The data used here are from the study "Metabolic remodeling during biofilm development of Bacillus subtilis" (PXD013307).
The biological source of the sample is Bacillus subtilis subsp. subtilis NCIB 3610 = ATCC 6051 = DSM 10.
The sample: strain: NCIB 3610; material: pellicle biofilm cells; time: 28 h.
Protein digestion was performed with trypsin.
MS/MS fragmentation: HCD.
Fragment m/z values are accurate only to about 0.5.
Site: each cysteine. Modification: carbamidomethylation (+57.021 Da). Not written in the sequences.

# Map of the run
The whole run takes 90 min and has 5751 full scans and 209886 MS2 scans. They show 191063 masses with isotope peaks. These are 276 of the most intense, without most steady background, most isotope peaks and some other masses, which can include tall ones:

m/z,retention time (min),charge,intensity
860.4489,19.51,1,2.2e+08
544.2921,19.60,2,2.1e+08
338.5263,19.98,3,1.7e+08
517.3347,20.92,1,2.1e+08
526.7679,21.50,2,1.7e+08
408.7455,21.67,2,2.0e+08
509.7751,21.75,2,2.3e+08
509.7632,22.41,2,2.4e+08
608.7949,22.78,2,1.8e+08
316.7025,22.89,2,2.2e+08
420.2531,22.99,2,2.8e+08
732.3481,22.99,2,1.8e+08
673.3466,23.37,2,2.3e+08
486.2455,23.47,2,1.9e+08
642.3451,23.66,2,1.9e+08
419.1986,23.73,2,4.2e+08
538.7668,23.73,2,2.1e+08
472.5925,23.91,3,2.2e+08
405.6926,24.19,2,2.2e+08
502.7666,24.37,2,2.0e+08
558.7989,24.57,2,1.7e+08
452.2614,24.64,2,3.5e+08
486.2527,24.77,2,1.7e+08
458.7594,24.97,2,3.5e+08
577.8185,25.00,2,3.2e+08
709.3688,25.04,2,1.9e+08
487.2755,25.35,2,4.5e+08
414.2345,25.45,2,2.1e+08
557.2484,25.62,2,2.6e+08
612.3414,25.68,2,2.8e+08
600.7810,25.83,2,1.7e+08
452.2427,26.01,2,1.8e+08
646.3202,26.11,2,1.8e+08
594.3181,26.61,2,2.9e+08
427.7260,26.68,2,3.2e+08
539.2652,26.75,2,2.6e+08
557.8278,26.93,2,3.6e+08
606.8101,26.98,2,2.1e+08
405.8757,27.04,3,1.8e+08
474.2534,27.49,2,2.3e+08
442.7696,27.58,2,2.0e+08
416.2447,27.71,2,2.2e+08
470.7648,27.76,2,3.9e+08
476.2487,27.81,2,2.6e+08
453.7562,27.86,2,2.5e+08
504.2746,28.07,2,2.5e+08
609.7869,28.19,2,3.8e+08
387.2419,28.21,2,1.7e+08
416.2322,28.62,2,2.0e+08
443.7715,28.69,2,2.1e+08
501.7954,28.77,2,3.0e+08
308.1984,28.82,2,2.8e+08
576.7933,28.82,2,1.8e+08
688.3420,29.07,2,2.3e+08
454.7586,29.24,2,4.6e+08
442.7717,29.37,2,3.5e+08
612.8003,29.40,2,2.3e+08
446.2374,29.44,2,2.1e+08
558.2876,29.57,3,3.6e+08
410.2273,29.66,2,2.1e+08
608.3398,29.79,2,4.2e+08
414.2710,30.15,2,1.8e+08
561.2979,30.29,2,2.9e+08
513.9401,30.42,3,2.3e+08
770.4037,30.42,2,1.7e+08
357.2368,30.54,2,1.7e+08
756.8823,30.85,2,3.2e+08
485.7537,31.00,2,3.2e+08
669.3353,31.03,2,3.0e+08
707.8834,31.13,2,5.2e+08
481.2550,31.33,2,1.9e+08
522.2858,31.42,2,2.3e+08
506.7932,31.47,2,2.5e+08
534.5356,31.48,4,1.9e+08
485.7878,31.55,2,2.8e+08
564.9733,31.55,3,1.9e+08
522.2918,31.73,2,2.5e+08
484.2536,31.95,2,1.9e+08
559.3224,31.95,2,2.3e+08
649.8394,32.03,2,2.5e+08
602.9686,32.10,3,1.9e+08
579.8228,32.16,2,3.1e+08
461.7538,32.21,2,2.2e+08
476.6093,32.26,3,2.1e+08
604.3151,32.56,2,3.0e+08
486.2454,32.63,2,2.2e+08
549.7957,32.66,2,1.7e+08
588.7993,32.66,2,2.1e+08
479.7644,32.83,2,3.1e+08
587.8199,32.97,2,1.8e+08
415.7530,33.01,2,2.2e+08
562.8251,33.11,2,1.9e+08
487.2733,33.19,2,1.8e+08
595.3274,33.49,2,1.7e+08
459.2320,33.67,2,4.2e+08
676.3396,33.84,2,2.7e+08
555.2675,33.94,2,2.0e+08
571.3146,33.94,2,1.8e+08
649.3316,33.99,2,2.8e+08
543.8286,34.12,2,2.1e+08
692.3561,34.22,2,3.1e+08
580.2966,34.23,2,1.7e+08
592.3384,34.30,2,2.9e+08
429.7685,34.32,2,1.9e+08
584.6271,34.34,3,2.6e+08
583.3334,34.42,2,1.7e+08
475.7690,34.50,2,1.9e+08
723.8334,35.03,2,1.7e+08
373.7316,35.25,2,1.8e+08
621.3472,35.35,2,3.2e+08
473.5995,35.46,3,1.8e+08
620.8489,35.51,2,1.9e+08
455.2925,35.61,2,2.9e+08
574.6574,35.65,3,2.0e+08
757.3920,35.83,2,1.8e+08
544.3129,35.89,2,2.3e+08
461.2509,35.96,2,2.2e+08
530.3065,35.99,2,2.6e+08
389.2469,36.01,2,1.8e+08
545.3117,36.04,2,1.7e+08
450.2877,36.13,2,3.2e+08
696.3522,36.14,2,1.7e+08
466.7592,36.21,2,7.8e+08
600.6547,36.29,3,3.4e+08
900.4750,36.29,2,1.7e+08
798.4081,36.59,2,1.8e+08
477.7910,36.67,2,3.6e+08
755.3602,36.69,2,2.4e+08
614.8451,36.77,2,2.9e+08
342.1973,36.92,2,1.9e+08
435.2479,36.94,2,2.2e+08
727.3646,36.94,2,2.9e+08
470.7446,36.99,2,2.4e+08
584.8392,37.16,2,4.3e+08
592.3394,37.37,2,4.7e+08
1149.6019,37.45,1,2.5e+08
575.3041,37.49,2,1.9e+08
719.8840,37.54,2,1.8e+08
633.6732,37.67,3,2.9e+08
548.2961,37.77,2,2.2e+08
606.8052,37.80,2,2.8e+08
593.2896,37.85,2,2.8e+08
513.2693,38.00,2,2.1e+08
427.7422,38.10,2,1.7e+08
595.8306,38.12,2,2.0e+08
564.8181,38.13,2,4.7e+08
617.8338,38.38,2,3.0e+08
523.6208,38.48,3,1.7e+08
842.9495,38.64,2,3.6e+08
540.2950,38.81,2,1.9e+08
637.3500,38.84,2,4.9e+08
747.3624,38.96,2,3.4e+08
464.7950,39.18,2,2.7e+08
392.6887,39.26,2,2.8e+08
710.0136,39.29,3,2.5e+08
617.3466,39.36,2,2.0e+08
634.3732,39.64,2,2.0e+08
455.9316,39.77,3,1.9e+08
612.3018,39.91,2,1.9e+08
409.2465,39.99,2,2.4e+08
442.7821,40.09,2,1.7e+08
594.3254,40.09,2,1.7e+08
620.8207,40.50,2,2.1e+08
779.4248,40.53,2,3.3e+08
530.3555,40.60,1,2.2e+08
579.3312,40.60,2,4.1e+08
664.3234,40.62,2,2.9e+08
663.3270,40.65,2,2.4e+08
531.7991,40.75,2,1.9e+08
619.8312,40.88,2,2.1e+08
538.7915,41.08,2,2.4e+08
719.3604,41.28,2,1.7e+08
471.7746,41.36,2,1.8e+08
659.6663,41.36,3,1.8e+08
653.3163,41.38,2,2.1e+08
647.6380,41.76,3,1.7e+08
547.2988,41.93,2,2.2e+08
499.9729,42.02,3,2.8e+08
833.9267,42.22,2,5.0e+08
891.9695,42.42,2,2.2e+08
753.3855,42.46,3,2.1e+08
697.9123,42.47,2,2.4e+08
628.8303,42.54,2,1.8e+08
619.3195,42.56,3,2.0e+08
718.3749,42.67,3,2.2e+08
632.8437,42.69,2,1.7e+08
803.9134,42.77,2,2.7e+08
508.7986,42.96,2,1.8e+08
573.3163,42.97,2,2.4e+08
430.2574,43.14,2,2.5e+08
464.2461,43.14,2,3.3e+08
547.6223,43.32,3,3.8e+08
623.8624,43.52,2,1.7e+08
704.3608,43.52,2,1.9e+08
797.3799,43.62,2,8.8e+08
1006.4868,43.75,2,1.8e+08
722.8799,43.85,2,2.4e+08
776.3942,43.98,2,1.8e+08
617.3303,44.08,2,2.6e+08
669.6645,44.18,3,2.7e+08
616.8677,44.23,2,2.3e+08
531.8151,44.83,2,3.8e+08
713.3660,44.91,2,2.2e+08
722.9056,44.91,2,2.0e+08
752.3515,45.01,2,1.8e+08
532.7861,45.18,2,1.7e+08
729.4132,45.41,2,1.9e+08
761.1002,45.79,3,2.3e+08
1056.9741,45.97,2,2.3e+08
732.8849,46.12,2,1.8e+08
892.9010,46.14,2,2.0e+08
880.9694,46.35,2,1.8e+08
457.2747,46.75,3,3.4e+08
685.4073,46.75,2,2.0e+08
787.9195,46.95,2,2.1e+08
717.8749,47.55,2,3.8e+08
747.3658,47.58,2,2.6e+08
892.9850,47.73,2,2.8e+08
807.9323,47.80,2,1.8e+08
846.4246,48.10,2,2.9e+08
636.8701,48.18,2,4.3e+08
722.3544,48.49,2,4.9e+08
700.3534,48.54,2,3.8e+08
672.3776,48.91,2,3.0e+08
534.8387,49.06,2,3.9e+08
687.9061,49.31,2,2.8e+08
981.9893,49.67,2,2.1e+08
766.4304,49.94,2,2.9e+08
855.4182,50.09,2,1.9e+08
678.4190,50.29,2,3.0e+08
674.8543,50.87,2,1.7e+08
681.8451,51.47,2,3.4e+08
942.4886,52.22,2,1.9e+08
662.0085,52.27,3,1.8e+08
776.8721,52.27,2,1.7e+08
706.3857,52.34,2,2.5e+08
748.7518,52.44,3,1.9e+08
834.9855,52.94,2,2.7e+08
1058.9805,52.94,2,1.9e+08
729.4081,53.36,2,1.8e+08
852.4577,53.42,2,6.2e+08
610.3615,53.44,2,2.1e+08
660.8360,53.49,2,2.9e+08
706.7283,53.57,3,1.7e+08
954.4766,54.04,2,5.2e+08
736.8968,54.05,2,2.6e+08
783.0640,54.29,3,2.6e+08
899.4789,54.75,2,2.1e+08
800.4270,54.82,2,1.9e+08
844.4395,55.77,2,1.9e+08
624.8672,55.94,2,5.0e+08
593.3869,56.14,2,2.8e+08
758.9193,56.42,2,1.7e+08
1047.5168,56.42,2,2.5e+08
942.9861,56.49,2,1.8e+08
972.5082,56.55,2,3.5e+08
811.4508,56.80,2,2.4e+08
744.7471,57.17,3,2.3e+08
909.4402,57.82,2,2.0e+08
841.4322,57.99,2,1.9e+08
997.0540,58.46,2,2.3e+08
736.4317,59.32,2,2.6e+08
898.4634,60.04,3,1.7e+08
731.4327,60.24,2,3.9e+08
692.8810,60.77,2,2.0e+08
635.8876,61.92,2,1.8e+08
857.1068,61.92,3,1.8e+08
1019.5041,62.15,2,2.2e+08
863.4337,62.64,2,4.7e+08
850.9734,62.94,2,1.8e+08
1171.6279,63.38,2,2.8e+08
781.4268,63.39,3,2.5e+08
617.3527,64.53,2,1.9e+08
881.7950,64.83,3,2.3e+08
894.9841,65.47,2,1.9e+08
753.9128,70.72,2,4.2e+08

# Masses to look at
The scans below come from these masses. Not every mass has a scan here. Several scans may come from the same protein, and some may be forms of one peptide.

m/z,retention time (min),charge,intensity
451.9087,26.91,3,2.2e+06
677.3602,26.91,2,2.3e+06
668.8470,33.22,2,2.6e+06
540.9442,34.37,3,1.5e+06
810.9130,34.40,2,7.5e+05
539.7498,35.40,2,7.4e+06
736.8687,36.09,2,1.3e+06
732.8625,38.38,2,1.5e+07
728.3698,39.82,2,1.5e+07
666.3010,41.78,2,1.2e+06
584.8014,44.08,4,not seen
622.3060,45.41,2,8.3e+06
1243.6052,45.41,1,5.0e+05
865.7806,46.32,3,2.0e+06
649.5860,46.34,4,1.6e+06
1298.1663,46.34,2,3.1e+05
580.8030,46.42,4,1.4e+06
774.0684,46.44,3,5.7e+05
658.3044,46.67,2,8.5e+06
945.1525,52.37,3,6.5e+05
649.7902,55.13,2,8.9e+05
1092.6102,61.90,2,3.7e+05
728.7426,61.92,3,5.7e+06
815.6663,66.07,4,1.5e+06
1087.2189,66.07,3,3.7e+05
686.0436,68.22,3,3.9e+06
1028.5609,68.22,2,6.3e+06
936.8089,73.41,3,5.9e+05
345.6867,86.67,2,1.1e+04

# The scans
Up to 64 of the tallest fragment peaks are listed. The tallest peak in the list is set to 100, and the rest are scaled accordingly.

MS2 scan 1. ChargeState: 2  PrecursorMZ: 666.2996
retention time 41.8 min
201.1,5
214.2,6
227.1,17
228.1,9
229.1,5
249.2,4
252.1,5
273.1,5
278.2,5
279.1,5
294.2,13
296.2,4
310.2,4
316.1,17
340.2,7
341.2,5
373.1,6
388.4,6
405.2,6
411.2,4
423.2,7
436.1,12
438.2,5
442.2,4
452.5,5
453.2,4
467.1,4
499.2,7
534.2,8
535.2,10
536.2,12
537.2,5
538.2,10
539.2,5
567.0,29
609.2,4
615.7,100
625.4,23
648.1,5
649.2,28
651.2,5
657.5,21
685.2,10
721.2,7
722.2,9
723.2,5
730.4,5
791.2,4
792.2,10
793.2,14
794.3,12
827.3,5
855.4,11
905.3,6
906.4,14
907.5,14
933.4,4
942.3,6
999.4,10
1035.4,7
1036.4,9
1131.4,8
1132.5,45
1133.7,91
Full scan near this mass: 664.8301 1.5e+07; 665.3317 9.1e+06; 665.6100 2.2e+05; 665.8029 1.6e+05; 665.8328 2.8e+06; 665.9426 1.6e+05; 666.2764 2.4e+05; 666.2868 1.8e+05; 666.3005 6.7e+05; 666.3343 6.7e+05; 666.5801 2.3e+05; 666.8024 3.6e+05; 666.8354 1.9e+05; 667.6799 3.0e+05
Sequence: QGM[Oxidation]GSGLFDEFK (highly likely)
Protein: Polyketide biosynthesis malonyl CoA-acyl carrier protein transacylase PksC (pksC, O34825)
What each peak is:
  294.2 y2
  316.1 b3-NH3
  373.1 b4-NH3
  405.2 y3-H2O
  423.2 y3
  534.2 b6
  538.2 y4
  657.5 precursor-H2O++
  685.2 y5
  855.4 y7
  942.3 y8
  999.4 y9

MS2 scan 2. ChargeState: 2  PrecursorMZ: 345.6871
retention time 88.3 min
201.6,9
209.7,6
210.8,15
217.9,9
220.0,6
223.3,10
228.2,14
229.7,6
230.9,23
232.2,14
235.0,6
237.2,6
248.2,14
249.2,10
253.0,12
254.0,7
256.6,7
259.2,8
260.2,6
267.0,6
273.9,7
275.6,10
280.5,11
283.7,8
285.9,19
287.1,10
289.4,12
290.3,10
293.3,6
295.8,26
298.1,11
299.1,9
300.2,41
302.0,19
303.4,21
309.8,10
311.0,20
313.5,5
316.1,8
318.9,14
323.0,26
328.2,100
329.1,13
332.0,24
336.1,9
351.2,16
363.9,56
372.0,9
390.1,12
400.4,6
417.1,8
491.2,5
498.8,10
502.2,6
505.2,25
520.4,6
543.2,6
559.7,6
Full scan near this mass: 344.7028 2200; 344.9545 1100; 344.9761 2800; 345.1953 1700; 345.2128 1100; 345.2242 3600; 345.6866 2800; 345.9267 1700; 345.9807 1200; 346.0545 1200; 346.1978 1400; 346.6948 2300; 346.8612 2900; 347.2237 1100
Sequence: unidentified

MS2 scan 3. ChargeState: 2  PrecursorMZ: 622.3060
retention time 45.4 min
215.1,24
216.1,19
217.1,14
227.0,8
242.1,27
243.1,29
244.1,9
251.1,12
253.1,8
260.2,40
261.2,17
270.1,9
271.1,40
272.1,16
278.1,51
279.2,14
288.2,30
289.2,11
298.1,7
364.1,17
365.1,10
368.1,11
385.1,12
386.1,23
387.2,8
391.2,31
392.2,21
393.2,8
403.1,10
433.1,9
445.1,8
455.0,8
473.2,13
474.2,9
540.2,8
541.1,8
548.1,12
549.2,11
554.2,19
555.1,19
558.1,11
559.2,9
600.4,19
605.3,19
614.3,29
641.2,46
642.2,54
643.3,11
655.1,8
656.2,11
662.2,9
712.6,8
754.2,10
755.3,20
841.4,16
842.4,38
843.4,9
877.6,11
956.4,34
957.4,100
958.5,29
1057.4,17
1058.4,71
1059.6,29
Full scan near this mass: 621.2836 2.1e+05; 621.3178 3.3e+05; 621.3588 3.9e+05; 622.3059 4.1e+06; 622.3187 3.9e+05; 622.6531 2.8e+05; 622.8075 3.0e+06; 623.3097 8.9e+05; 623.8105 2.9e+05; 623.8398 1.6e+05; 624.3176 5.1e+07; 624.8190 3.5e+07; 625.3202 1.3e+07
Sequence: WTDSISYLMK (almost certain)
Protein: Polyketide biosynthesis malonyl CoA-acyl carrier protein transacylase PksC (pksC, O34825)
What each peak is:
  260.2 a2
  270.1 b2-H2O
  278.1 y2
  288.2 b2
  385.1 b3-H2O
  391.2 y3
  403.1 b3
  554.2 y4
  641.2 y5
  754.2 y6
  841.4 y7
  956.4 y8
  1057.4 y9

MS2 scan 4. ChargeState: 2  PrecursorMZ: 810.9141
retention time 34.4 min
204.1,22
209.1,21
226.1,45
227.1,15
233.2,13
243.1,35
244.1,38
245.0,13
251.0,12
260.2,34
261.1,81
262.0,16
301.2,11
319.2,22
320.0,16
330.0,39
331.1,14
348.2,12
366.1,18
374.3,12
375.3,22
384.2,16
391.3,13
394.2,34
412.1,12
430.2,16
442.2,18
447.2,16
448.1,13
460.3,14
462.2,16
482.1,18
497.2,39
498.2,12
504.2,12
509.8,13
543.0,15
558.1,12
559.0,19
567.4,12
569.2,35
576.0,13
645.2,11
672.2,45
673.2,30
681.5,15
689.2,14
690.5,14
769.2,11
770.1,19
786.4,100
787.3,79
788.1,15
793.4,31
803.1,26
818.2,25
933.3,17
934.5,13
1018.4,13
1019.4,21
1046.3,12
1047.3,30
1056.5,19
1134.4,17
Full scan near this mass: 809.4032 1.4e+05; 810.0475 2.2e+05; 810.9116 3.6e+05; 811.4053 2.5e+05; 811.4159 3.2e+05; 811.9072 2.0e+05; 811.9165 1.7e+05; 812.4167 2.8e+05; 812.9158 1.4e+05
Sequence: RLCLENPYSNLNK (almost certain)
Protein: Polyketide biosynthesis malonyl CoA-acyl carrier protein transacylase PksC (pksC, O34825)
What each peak is:
  243.1 y2-H2O
  261.1 y2
  374.3 y3
  412.1 b3-H2O
  430.2 b3
  672.2 b5
  786.4 b6
  1046.3 b8

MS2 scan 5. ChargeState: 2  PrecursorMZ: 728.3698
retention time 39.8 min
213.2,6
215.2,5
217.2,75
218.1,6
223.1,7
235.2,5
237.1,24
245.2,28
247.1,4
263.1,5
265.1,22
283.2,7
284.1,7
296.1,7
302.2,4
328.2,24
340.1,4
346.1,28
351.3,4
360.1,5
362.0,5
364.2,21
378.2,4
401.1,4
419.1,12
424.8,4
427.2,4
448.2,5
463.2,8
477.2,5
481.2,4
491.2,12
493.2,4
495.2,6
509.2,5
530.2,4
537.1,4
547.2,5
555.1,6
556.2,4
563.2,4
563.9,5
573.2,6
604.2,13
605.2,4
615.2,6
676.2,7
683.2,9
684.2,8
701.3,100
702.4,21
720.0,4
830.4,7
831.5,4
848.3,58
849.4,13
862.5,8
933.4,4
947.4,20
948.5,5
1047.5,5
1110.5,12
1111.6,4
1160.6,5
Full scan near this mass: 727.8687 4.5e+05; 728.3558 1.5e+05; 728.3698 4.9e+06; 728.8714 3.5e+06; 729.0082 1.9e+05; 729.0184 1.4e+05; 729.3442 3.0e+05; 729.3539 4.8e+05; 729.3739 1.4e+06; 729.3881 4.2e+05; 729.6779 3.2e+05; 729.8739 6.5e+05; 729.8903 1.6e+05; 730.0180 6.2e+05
Sequence: MITYVFPGQGSQK (almost certain)
Protein: Polyketide biosynthesis malonyl CoA-acyl carrier protein transacylase PksC (pksC, O34825)
What each peak is:
  217.2 a2
  245.2 b2
  328.2 b3-H2O
  346.1 b3
  362.0 y3
  401.1 y4-H2O
  419.1 y4
  424.8 y8++
  481.2 a4
  491.2 b4-H2O
  509.2 b4
  530.2 y5-NH3
  547.2 y5
  604.2 y6
  605.2 y6 iso1
  683.2 y7-H2O
  701.3 y7
  702.4 y7 iso1
  830.4 y8-H2O
  831.5 y8-H2O iso1
  848.3 y8
  849.4 y8 iso1
  947.4 y9
  948.5 y9 iso1
  1110.5 y10
  1111.6 y10 iso1

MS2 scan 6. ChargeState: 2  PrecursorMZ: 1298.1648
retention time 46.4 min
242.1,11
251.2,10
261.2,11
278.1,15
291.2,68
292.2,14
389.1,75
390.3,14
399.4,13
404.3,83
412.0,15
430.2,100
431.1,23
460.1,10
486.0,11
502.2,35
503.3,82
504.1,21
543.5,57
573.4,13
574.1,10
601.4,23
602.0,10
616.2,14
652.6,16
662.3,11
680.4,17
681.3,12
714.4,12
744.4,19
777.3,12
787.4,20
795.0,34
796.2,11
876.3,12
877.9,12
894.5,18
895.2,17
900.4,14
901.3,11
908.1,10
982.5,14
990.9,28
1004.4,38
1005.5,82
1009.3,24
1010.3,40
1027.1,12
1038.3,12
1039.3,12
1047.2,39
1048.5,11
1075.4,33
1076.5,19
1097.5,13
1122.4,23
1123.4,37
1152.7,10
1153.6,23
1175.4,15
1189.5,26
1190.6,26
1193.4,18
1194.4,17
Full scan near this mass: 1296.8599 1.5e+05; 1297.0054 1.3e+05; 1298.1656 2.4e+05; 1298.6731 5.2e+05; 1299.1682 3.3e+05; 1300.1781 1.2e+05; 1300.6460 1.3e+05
Sequence: EYHLHDVDIANVNAPYQIVISGK (almost certain)
Protein: Polyketide biosynthesis malonyl CoA-acyl carrier protein transacylase PksC (pksC, O34825)
What each peak is:
  291.2 y3
  404.3 y4
  412.0 b3-H2O
  430.2 b3
  431.1 b3 iso1
  503.3 y5
  504.1 y5 iso1
  616.2 y6
  662.3 b5-H2O
  680.4 b5
  744.4 y7
  777.3 b6-H2O
  795.0 b6
  796.2 b6 iso1
  876.3 b7-H2O
  894.5 b7
  1004.4 y9
  1009.3 b8
  1027.1 y19++
  1047.2 b18++
  1075.4 y10
  1076.5 y10 iso1
  1122.4 b9
  1175.4 b10-H2O
  1189.5 y11
  1193.4 b10

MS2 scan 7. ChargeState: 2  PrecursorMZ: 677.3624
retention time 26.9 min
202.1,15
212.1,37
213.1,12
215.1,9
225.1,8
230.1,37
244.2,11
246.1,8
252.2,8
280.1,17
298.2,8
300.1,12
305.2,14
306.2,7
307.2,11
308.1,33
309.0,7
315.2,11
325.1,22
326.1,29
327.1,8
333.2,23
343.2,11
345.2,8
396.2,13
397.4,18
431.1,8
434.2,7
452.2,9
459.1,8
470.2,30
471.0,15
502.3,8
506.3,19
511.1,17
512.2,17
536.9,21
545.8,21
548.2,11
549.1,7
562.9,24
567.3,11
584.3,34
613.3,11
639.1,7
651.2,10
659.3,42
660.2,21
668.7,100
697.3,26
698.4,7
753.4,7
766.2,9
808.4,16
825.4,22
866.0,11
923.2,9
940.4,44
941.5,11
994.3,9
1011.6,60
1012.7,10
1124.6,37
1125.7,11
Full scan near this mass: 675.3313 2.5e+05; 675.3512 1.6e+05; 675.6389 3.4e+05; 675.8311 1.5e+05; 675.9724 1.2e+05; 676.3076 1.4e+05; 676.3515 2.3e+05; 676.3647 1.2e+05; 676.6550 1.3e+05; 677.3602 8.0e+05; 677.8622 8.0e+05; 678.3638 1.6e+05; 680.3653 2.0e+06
Sequence: QTLADQINHSVK (almost certain)
Protein: Polyketide biosynthesis malonyl CoA-acyl carrier protein transacylase PksC (pksC, O34825)
What each peak is:
  202.1 a2
  212.1 b2-H2O
  230.1 b2
  246.1 y2
  315.2 a3 or y3-H2O
  325.1 b3-H2O
  326.1 b3-NH3
  333.2 y3
  343.2 b3
  396.2 b4-H2O
  452.2 y4-H2O
  470.2 y4
  506.3 y9++
  512.2 b5-NH3
  562.9 y10++
  567.3 y5-NH3
  584.3 y5
  613.3 y11++
  639.1 b6-H2O
  668.7 precursor-H2O++
  697.3 y6
  698.4 y6 iso1
  753.4 b7-NH3
  825.4 y7
  940.4 y8
  941.5 y8 iso1
  1011.6 y9
  1012.7 y9 iso1
  1124.6 y10
  1125.7 y10 iso1

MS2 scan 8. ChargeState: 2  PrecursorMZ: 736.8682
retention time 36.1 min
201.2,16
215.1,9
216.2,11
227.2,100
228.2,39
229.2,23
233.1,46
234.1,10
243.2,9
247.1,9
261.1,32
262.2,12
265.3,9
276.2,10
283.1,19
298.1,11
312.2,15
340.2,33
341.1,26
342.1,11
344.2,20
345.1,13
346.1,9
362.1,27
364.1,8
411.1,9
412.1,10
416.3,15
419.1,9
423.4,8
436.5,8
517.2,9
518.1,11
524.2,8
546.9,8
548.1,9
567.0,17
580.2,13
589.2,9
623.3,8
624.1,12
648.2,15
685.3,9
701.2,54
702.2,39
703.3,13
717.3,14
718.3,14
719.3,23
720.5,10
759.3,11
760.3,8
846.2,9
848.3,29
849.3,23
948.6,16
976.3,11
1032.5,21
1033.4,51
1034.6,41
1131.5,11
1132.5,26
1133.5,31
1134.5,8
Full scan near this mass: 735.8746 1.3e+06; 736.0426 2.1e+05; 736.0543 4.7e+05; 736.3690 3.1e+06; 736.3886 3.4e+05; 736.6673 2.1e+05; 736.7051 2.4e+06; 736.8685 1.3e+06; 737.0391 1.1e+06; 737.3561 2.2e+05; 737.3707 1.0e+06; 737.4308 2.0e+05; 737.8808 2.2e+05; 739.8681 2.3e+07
Sequence: M[Oxidation]ITYVFPGQGSQK isolated at M+1 (more likely than not) or M[Oxidation]ITYVFPGQGSQ[Deamidated]K (less likely) or M[Oxidation]ITYVFPGQ[Deamidated]GSQK (less likely)
Protein: Polyketide biosynthesis malonyl CoA-acyl carrier protein transacylase PksC (pksC, O34825)
What each peak is under the best match:
  233.1 a2
  243.2 b2-H2O
  261.1 b2
  344.2 b3-H2O or y3-H2O
  362.1 b3 or y3
  419.1 y4
  624.1 b5
  701.2 y7
  848.3 y8

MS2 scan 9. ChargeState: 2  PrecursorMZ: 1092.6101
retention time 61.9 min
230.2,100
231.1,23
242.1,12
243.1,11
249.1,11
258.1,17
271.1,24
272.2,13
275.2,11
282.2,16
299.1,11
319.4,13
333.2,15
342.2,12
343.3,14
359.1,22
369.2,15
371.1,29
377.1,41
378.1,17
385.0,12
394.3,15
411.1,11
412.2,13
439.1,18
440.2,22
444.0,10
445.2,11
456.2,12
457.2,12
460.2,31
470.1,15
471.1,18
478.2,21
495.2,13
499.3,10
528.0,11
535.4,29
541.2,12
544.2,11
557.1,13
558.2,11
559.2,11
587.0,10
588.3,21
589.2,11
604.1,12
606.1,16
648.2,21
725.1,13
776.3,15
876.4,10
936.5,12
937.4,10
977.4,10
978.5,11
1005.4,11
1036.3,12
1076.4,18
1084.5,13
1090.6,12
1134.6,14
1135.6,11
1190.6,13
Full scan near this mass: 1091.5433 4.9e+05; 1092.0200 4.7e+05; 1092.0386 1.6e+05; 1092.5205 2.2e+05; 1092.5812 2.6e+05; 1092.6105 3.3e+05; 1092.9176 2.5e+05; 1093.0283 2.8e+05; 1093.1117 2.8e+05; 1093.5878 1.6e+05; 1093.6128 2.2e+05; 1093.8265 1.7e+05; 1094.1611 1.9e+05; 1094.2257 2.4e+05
Sequence: TQFTQPALYVVNALSYLKK (highly likely)
Protein: Polyketide biosynthesis malonyl CoA-acyl carrier protein transacylase PksC (pksC, O34825)
What each peak is:
  230.2 b2
  258.1 y2-NH3
  275.2 y2
  359.1 b3-H2O
  377.1 b3
  460.2 b4-H2O
  478.2 b4
  588.3 b5-H2O
  606.1 b5
  936.5 y8
  1134.6 y10
  1135.6 y10 iso1

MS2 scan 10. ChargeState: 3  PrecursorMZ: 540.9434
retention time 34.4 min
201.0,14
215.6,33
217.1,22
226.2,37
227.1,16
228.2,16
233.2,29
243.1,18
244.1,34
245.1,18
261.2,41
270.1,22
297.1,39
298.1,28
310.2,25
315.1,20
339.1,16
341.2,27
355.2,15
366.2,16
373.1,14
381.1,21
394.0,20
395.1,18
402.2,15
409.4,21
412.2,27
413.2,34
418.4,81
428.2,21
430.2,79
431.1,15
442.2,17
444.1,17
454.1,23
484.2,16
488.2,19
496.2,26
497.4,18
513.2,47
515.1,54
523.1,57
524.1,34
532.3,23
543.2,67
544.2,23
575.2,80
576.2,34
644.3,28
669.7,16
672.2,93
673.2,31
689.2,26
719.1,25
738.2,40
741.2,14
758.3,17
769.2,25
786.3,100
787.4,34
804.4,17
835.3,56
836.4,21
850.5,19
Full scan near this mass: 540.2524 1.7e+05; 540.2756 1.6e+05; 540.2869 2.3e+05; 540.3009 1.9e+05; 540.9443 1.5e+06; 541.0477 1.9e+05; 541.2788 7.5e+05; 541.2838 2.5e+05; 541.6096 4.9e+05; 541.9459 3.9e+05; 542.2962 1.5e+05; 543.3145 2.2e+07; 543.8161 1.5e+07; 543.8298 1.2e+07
Same neutral mass as scan 4, in a different charge state and at about the same time. Recurring here: that scan's b3, b5, b6 and y2.
Sequence: RLCLENPYSNLNK (almost certain)
Protein: Polyketide biosynthesis malonyl CoA-acyl carrier protein transacylase PksC (pksC, O34825)
What each peak is:
  215.6 b3++
  243.1 y2-H2O
  261.2 y2
  270.1 b2
  402.2 a3
  412.2 b3-H2O
  418.4 y7++
  430.2 b3
  431.1 b3 iso1
  442.2 b7++
  488.2 y4
  543.2 b4
  544.2 b4 iso1
  575.2 y5
  576.2 y5 iso1
  644.3 a5
  672.2 b5
  673.2 b5 iso1
  738.2 y6 or b12++
  786.3 b6
  787.4 b6 iso1
  835.3 y7
  836.4 y7 iso1

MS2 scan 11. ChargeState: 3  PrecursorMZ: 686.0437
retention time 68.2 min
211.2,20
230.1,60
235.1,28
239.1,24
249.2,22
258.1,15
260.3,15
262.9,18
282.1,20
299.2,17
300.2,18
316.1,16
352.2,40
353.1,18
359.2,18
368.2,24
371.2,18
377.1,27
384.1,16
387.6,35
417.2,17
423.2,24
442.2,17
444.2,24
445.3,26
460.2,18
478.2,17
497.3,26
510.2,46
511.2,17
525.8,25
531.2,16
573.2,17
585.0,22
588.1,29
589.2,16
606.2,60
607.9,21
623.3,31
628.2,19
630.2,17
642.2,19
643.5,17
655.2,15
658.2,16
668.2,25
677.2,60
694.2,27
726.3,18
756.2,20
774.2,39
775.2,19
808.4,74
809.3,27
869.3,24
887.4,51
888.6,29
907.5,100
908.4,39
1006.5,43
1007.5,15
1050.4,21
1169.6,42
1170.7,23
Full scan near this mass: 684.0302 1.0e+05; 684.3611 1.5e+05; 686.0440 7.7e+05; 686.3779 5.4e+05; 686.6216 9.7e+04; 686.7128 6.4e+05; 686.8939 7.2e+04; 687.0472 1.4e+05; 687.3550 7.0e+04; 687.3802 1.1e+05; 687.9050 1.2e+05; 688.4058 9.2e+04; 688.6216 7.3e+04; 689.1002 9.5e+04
Relative to scan 9, the neutral mass is about 128.10 Da lighter. Shared peaks include that scan's b2, b3, b4 and b5. Shifted by that mass: scan 9's y8 to 808.4 (y7 here), y10 to 1006.5 (y9 here).
Sequence: TQFTQPALYVVNALSYLK (almost certain)
Protein: Polyketide biosynthesis malonyl CoA-acyl carrier protein transacylase PksC (pksC, O34825)
What each peak is:
  230.1 b2
  352.2 b6++
  377.1 b3
  387.6 b7++
  423.2 y3
  460.2 b4-H2O
  478.2 b4
  510.2 y4
  511.2 y4 iso1
  525.8 b9++
  606.2 b5
  623.3 y5
  677.2 y12++
  694.2 y6
  726.3 y13++
  774.2 b7 or b14++
  808.4 y7
  809.3 y7 iso1
  869.3 b8-H2O
  887.4 b8
  888.6 b8 iso1
  907.5 y8
  908.4 y8 iso1
  1006.5 y9
  1007.5 y9 iso1
  1050.4 b9
  1169.6 y10
  1170.7 y10 iso1

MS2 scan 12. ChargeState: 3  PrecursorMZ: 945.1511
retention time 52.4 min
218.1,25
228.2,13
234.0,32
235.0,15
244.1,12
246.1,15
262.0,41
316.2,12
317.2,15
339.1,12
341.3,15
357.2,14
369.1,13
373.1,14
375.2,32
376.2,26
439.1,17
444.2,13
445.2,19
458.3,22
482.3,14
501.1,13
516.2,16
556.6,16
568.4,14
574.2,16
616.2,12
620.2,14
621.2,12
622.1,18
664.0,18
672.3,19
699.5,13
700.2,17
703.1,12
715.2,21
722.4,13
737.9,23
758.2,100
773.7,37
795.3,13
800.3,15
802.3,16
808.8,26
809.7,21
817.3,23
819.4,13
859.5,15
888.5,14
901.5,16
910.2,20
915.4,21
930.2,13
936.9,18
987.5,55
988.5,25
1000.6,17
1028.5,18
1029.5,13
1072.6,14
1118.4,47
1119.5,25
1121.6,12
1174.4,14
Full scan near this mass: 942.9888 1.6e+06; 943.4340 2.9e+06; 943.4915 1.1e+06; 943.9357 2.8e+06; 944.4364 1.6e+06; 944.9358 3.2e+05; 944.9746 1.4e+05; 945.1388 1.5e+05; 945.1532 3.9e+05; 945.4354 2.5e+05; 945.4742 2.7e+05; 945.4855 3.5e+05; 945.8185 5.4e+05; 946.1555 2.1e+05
Sequence: KRGELMSLISNGGMAAVMGLNEEQVAK (almost certain)
Protein: Polyketide biosynthesis malonyl CoA-acyl carrier protein transacylase PksC (pksC, O34825)
What each peak is:
  218.1 y2
  317.2 y3
  445.2 y4
  458.3 b8++
  574.2 y5
  672.3 b13++
  737.9 b14++
  773.7 b15++
  802.3 b7
  808.8 b16++
  817.3 y7
  915.4 b8
  987.5 y9
  988.5 y9 iso1
  1028.5 b9
  1029.5 b9 iso1
  1118.4 y10
  1119.5 y10 iso1
  1121.6 b22-H2O++

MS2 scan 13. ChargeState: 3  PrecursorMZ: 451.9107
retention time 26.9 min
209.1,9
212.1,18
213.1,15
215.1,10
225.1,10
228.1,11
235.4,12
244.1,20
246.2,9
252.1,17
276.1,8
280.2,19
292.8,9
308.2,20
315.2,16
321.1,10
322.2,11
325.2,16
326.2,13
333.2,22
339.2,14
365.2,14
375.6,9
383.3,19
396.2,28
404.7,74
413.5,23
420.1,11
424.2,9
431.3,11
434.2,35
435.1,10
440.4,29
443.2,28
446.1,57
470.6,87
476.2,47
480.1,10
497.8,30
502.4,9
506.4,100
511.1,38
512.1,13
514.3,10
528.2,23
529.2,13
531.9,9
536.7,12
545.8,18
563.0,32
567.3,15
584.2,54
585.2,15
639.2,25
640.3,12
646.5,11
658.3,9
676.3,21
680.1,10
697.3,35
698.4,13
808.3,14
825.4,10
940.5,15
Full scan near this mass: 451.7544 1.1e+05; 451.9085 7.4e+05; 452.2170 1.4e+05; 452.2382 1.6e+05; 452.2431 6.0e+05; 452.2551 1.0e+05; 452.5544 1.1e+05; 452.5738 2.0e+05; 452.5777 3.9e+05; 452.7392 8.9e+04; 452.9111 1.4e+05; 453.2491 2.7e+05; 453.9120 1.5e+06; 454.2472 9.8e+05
Same neutral mass as scan 7, at another charge and at about the same time. The peaks in common include scan 7's y2, y3, y5, y6, y7, y8, y9++ and y10++.
Sequence: QTLADQINHSVK (almost certain)
Protein: Polyketide biosynthesis malonyl CoA-acyl carrier protein transacylase PksC (pksC, O34825)
What each peak is:
  212.1 b2-H2O
  228.1 y2-H2O
  246.2 y2
  292.8 y5++
  315.2 a3 or y3-H2O
  325.2 b3-H2O
  333.2 y3
  396.2 b4-H2O
  413.5 y7++
  446.1 precursor-H2O+++
  470.6 y8++
  506.4 y9++
  511.1 b9++
  563.0 y10++
  567.3 y5-NH3
  584.2 y5
  585.2 y5 iso1
  697.3 y6
  698.4 y6 iso1
  825.4 y7
  940.5 y8

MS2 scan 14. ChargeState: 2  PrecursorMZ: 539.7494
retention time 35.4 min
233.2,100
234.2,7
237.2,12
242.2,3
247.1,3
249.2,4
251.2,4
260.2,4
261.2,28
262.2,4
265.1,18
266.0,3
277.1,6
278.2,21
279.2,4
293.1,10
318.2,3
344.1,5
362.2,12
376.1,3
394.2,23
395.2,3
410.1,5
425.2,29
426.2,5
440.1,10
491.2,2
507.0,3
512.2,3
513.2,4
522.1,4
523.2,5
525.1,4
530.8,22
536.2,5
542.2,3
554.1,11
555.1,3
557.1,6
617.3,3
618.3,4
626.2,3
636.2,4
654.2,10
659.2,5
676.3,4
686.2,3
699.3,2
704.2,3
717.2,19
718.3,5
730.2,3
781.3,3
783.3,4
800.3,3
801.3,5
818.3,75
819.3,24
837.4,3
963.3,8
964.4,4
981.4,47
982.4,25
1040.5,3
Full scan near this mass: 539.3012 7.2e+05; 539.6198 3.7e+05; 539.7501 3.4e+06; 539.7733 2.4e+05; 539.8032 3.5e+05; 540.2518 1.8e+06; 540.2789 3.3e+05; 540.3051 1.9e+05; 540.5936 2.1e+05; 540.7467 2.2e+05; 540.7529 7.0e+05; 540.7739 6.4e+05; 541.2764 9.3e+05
Sequence: PYTYEFMK (almost certain)
Protein: Polyketide biosynthesis malonyl CoA-acyl carrier protein transacylase PksC (pksC, O34825)
What each peak is:
  233.2 a2
  260.2 y2-H2O
  261.2 b2
  278.2 y2
  344.1 b3-H2O
  362.2 b3
  425.2 y3
  426.2 y3 iso1
  525.1 b4
  530.8 precursor-H2O++
  536.2 y4-H2O
  554.1 y4
  555.1 y4 iso1
  636.2 b5-H2O
  654.2 b5
  699.3 y5-H2O
  717.2 y5
  718.3 y5 iso1
  783.3 b6-H2O
  800.3 y6-H2O
  818.3 y6
  819.3 y6 iso1
  963.3 y7-H2O
  981.4 y7
  982.4 y7 iso1

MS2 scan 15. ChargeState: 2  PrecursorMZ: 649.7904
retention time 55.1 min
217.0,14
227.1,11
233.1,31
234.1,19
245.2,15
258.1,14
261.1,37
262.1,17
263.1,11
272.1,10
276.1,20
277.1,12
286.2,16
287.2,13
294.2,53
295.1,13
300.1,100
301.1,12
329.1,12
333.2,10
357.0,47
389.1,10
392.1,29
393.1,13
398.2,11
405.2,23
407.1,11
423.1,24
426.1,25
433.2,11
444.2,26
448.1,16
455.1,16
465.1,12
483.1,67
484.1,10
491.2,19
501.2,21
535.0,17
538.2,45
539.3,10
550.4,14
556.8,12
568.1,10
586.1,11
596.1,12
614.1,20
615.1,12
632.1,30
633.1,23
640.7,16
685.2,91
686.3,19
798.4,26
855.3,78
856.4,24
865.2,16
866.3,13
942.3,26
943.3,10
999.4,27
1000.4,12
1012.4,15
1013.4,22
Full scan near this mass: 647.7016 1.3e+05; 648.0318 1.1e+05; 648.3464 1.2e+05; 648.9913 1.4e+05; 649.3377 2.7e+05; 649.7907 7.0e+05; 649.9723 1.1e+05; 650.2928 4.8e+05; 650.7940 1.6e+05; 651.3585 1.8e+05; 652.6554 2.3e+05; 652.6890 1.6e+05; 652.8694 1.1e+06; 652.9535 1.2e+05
Compared with scan 1, this peptide measures about 33.02 Da lighter. The peaks in common include that scan's y2, y3, y4, y5, y7, y8 and y9. Shifted by that mass: scan 1's b6 to 501.2.
Sequence: [Gln->pyro-Glu]-QGMGSGLFDEFK (almost certain)
Protein: Polyketide biosynthesis malonyl CoA-acyl carrier protein transacylase PksC (pksC, O34825)
What each peak is:
  272.1 a3
  276.1 y2-H2O
  294.2 y2
  300.1 b3
  329.1 a4
  357.0 b4
  423.1 y3
  426.1 b5-H2O
  444.2 b5
  483.1 b6-H2O
  484.1 b6-H2O iso1
  501.2 b6
  538.2 y4
  539.3 y4 iso1
  596.1 b7-H2O
  614.1 b7
  640.7 precursor-H2O++
  685.2 y5
  686.3 y5 iso1
  798.4 y6
  855.3 y7
  856.4 y7 iso1
  942.3 y8
  943.3 y8 iso1
  999.4 y9
  1000.4 y9 iso1

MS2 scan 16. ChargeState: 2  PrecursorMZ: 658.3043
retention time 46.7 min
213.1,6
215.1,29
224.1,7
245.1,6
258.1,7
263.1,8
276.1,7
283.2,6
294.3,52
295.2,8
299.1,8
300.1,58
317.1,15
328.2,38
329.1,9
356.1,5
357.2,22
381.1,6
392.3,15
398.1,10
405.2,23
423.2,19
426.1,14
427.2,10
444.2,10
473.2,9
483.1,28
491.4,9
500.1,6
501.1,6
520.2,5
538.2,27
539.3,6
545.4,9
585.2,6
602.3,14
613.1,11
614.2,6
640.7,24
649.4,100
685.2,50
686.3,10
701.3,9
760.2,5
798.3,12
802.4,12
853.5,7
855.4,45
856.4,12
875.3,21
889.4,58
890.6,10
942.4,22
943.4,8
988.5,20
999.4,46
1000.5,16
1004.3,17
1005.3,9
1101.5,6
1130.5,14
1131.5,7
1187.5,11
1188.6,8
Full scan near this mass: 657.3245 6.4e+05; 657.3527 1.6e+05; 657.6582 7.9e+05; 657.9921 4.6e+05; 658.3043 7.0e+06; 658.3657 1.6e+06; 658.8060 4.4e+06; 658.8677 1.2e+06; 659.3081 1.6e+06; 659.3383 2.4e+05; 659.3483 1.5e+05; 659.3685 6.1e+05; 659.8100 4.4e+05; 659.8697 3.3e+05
Relative to scan 1, this peptide measures about 15.99 Da lighter. The peaks in common include scan 1's y2, y3, y4, y5, y7, y8 and y9.
Sequence: QGMGSGLFDEFK (almost certain)
Protein: Polyketide biosynthesis malonyl CoA-acyl carrier protein transacylase PksC (pksC, O34825)
What each peak is:
  276.1 y2-H2O
  294.3 y2
  299.1 b3-H2O
  300.1 b3-NH3
  317.1 b3
  356.1 b4-H2O
  357.2 b4-NH3
  405.2 y3-H2O
  423.2 y3
  444.2 b5-NH3
  501.1 b6-NH3
  520.2 y4-H2O
  538.2 y4
  539.3 y4 iso1
  649.4 precursor-H2O++
  685.2 y5
  686.3 y5 iso1
  760.2 b8-H2O
  798.3 y6
  855.4 y7
  856.4 y7 iso1
  875.3 b9-H2O
  942.4 y8
  943.4 y8 iso1
  999.4 y9
  1000.5 y9 iso1
  1004.3 b10-H2O
  1005.3 b10-H2O iso1
  1130.5 y10
  1131.5 y10 iso1
  1187.5 y11
  1188.6 y11 iso1

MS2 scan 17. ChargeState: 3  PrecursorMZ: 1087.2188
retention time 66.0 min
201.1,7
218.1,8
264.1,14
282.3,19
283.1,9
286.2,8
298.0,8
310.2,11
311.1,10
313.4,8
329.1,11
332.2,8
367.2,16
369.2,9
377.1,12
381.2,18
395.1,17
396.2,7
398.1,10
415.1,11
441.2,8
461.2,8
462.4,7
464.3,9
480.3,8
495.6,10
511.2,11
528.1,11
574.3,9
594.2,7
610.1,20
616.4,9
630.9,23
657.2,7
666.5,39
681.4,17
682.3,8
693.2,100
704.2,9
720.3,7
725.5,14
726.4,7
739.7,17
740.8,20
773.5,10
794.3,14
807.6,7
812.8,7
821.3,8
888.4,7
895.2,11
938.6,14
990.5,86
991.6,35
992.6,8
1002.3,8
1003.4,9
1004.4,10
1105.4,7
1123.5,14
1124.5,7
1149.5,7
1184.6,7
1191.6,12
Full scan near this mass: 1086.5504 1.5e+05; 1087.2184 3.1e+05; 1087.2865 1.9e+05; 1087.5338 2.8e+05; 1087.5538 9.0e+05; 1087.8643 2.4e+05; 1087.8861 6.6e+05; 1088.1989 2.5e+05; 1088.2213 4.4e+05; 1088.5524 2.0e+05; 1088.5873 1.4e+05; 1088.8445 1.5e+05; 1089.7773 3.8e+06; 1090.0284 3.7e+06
Sequence: AKEEFEEFLHAFYFSPPSIPVISNVYAK (almost certain)
Protein: Polyketide biosynthesis malonyl CoA-acyl carrier protein transacylase PksC (pksC, O34825)
What each peak is:
  201.1 y2-NH3
  218.1 y2
  329.1 b3
  381.2 y3
  441.2 b4-NH3
  480.3 y4
  594.2 y5
  630.9 b10++
  666.5 b11++
  681.4 y6
  682.3 y6 iso1
  693.2 y13++
  794.3 y7
  821.3 b13++
  895.2 b14++
  938.6 b15++
  990.5 y9
  991.6 y9 iso1
  1105.4 b9-H2O
  1123.5 b9
  1124.5 b9 iso1

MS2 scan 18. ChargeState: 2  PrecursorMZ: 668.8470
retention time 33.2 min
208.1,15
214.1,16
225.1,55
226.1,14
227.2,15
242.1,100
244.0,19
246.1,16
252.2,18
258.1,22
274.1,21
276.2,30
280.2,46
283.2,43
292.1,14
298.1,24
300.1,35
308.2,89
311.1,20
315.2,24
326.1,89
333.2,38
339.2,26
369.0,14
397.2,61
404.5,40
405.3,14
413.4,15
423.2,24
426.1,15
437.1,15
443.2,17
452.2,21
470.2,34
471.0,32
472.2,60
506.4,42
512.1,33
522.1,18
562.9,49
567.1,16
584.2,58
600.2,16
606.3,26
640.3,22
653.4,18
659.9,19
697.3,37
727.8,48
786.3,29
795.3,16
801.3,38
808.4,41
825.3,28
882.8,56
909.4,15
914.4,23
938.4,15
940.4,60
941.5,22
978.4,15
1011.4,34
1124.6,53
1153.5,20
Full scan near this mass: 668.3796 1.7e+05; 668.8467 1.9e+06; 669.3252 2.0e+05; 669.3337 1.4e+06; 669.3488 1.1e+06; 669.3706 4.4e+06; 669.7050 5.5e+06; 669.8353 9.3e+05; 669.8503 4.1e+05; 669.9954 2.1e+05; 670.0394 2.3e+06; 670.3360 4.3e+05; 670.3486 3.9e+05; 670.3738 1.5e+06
Relative to scan 7, this peptide measures about 17.03 Da lighter. Recurring here: scan 7's y5, y6, y7, y8, y9, y9++, y10 and y10++. Shifted by that mass: scan 7's b3 to 326.1.
Sequence: [Gln->pyro-Glu]-QTLADQINHSVK (almost certain)
Protein: Polyketide biosynthesis malonyl CoA-acyl carrier protein transacylase PksC (pksC, O34825)
What each peak is:
  246.1 y2
  298.1 a3
  308.2 b3-H2O
  315.2 y3-H2O
  326.1 b3
  333.2 y3
  369.0 a4
  397.2 b4
  413.4 y7++
  452.2 y4-H2O
  470.2 y4
  506.4 y9++
  512.1 b5
  562.9 y10++
  584.2 y5
  640.3 b6
  659.9 precursor-H2O++
  697.3 y6
  825.3 y7
  940.4 y8
  941.5 y8 iso1
  1011.4 y9
  1124.6 y10

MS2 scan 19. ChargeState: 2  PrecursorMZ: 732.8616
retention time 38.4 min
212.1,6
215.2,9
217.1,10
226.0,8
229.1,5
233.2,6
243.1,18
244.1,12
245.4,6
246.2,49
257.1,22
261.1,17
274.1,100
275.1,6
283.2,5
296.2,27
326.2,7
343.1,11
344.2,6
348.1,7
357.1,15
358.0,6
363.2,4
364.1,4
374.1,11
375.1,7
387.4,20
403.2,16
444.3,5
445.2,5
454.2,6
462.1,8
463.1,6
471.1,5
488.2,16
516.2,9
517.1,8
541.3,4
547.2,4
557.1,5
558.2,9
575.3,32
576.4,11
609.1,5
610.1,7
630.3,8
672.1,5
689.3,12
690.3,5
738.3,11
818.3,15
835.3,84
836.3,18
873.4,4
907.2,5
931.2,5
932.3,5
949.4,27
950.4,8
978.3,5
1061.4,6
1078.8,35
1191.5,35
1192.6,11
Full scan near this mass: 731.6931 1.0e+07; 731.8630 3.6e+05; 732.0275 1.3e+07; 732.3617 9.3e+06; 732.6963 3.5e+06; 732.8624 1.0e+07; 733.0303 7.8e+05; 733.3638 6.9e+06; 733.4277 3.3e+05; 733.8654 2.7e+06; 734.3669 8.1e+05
Compared with scan 10, this peptide measures about 156.10 Da lighter. Shared peaks include that scan's y2, y4, y5 and y7. Moved by the same mass: scan 10's b3 to 274.1 (b2 here), b5 to 516.2 (b4 here), b6 to 630.3 (b5 here).
Sequence: LCLENPYSNLNK (almost certain)
Protein: Polyketide biosynthesis malonyl CoA-acyl carrier protein transacylase PksC (pksC, O34825)
What each peak is:
  243.1 y2-H2O
  246.2 a2
  261.1 y2
  274.1 b2
  357.1 y3-NH3
  374.1 y3
  471.1 y4-NH3
  488.2 y4
  516.2 b4
  558.2 y5-NH3
  575.3 y5
  576.4 y5 iso1
  630.3 b5
  738.3 y6
  818.3 y7-NH3
  835.3 y7
  836.3 y7 iso1
  873.4 b7-NH3
  949.4 y8
  950.4 y8 iso1
  1061.4 y9-NH3
  1191.5 y10
  1192.6 y10 iso1

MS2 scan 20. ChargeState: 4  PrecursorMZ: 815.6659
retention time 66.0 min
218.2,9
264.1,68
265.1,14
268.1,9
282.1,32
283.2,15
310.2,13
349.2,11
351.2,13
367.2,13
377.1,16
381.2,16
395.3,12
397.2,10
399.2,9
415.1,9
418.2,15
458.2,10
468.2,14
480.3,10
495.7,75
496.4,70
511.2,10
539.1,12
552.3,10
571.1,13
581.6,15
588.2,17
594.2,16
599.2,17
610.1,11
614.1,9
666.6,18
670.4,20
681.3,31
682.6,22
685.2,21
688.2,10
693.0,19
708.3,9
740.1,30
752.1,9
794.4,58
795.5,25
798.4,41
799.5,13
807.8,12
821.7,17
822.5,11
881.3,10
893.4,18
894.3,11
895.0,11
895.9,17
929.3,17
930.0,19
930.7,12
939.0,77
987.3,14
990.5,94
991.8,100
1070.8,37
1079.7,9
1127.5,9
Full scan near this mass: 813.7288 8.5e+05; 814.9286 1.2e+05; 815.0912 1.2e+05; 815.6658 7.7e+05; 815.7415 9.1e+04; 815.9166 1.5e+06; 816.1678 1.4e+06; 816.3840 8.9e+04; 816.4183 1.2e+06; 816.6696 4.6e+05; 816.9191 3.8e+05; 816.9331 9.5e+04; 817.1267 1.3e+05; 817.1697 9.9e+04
The same neutral mass as scan 17, at another charge and at about the same time. Recurring here: that scan's y2, y3, y4, y5, y6, y7, y9 and y13++.
Sequence: AKEEFEEFLHAFYFSPPSIPVISNVYAK (almost certain)
Protein: Polyketide biosynthesis malonyl CoA-acyl carrier protein transacylase PksC (pksC, O34825)
What each peak is:
  218.2 y2
  381.2 y3
  458.2 b4
  480.3 y4
  495.7 y9++
  552.3 y10++
  588.2 b5-NH3
  594.2 y5
  681.3 y6
  693.0 y13++
  794.4 y7
  795.5 y7 iso1
  893.4 y8
  894.3 y8 iso1
  895.0 b14++
  990.5 y9

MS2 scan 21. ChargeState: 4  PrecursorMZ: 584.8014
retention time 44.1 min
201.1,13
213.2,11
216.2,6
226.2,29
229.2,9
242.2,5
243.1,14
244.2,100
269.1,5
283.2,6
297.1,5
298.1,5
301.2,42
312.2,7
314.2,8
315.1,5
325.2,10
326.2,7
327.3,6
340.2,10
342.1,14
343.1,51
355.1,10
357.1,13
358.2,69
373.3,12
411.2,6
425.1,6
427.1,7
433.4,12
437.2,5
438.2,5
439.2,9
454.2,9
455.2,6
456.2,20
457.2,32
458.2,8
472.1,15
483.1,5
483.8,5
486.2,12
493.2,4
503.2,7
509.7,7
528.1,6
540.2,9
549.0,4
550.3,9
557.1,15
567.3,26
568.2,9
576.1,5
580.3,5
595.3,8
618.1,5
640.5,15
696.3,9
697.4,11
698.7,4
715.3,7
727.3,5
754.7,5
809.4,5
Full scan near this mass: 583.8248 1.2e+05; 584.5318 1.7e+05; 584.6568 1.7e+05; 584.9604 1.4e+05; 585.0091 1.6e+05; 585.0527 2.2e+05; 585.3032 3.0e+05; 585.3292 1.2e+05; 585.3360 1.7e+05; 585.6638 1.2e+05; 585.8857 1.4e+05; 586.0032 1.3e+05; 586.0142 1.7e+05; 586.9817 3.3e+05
Sequence: KGHM[Oxidation]EFEEVGPGNVLTGLIHR (highly likely)
Protein: Polyketide biosynthesis malonyl CoA-acyl carrier protein transacylase PksC (pksC, O34825)
What each peak is:
  213.2 y3++
  312.2 y2
  425.1 y3
  540.2 y10++
  595.3 y5
  696.3 y6
  809.4 y7

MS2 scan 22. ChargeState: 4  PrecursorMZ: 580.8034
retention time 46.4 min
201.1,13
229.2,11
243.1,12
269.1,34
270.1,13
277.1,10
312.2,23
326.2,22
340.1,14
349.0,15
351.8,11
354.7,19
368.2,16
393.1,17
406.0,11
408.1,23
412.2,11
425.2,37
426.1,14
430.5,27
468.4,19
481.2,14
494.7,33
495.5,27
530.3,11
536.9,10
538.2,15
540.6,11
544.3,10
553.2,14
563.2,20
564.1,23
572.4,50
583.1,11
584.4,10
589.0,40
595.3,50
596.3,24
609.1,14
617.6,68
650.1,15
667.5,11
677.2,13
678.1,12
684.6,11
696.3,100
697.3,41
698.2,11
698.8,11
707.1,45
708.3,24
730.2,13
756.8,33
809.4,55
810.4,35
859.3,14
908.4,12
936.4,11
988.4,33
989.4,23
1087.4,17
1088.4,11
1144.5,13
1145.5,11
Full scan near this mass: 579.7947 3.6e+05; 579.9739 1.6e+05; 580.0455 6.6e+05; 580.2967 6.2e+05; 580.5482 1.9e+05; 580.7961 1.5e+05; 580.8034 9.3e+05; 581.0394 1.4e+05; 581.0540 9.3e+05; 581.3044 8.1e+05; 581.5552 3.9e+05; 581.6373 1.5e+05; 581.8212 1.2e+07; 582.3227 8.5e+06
Against scan 21, this peptide measures about 15.99 Da lighter. Shared peaks include scan 21's y2, y3, y5, y6, y7 and y10++.
Sequence: KGHMEFEEVGPGNVLTGLIHR (almost certain)
Protein: Polyketide biosynthesis malonyl CoA-acyl carrier protein transacylase PksC (pksC, O34825)
What each peak is:
  312.2 y2
  393.1 y11+++
  408.1 y3-NH3
  425.2 y3
  426.1 y3 iso1
  494.7 b8++
  538.2 y4
  540.6 y10++
  544.3 b9++
  572.4 b10++
  589.0 y11++
  595.3 y5
  596.3 y5 iso1
  617.6 y12++
  696.3 y6
  697.3 y6 iso1
  707.1 b13++
  730.2 b6
  756.8 b14++
  809.4 y7
  810.4 y7 iso1
  859.3 b7
  908.4 y8
  988.4 b8
  989.4 b8 iso1
  1087.4 b9
  1088.4 b9 iso1
  1144.5 b10
  1145.5 b10 iso1

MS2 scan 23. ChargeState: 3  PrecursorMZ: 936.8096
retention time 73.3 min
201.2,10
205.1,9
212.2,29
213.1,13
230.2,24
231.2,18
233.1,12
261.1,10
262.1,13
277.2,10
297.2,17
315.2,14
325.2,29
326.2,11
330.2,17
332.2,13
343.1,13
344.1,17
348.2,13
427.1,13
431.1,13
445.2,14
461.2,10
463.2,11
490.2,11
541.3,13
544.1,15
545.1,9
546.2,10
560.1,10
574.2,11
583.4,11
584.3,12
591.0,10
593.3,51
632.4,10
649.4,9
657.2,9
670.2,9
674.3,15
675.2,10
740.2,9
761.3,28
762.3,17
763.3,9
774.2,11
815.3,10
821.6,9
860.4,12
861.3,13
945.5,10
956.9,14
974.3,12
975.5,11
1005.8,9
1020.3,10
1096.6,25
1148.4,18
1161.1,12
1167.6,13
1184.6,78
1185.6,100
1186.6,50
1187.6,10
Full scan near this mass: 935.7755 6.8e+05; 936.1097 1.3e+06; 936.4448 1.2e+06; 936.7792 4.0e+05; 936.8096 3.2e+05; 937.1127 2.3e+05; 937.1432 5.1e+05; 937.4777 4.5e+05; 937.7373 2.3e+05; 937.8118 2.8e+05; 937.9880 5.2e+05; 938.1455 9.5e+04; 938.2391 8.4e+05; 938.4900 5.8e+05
Sequence: AASLFETMTEVTMVLPLNVSGAFHSR (almost certain)
Protein: Polyketide biosynthesis malonyl CoA-acyl carrier protein transacylase PksC (pksC, O34825)
What each peak is:
  230.2 b3
  262.1 y2
  315.2 a4
  343.1 b4
  490.2 b5
  546.2 y4
  593.3 y11++
  649.4 y12++
  674.3 y6
  761.3 y7
  762.3 y7 iso1
  815.3 y15++
  860.4 y8
  974.3 y9
  1096.6 b21++
  1184.6 y11

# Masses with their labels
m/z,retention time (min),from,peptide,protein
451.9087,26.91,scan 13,QTLADQINHSVK,pksC
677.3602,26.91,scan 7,QTLADQINHSVK,pksC
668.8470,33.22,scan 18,[Gln->pyro-Glu]-QTLADQINHSVK,pksC
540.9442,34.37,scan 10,RLCLENPYSNLNK,pksC
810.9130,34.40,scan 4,RLCLENPYSNLNK,pksC
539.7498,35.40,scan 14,PYTYEFMK,pksC
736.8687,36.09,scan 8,M[Oxidation]ITYVFPGQGSQK isolated at M+1 (uncertain),pksC
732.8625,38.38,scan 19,LCLENPYSNLNK,pksC
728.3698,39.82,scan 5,MITYVFPGQGSQK,pksC
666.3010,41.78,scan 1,QGM[Oxidation]GSGLFDEFK,pksC
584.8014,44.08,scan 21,KGHM[Oxidation]EFEEVGPGNVLTGLIHR,pksC
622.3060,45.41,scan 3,WTDSISYLMK,pksC
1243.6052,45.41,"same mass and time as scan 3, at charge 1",WTDSISYLMK,pksC
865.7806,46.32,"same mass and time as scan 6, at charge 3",EYHLHDVDIANVNAPYQIVISGK,pksC
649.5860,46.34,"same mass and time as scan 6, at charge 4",EYHLHDVDIANVNAPYQIVISGK,pksC
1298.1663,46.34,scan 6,EYHLHDVDIANVNAPYQIVISGK,pksC
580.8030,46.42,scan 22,KGHMEFEEVGPGNVLTGLIHR,pksC
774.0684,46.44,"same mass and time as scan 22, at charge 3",KGHMEFEEVGPGNVLTGLIHR,pksC
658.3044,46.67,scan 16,QGMGSGLFDEFK,pksC
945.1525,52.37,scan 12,KRGELMSLISNGGMAAVMGLNEEQVAK,pksC
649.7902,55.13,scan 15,[Gln->pyro-Glu]-QGMGSGLFDEFK,pksC
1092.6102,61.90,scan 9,TQFTQPALYVVNALSYLKK,pksC
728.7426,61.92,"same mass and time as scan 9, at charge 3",TQFTQPALYVVNALSYLKK,pksC
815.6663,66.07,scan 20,AKEEFEEFLHAFYFSPPSIPVISNVYAK,pksC
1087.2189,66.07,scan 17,AKEEFEEFLHAFYFSPPSIPVISNVYAK,pksC
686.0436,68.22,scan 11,TQFTQPALYVVNALSYLK,pksC
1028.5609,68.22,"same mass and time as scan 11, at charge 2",TQFTQPALYVVNALSYLK,pksC
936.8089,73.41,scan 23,AASLFETMTEVTMVLPLNVSGAFHSR,pksC
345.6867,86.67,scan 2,unlabelled,-

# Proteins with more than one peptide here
- Scans 1, 3, 4, 5, 6, 7, 8, 9, 10, 11, 12, 13, 14, 15, 16, 17, 18, 19, 20, 21, 22 and 23: 14 peptides of Polyketide biosynthesis malonyl CoA-acyl carrier protein transacylase PksC (pksC, O34825). These scans cover residues 1-25, 41-72, 111-137, 141-163, 170-195 and 200-278 of its 288 residues.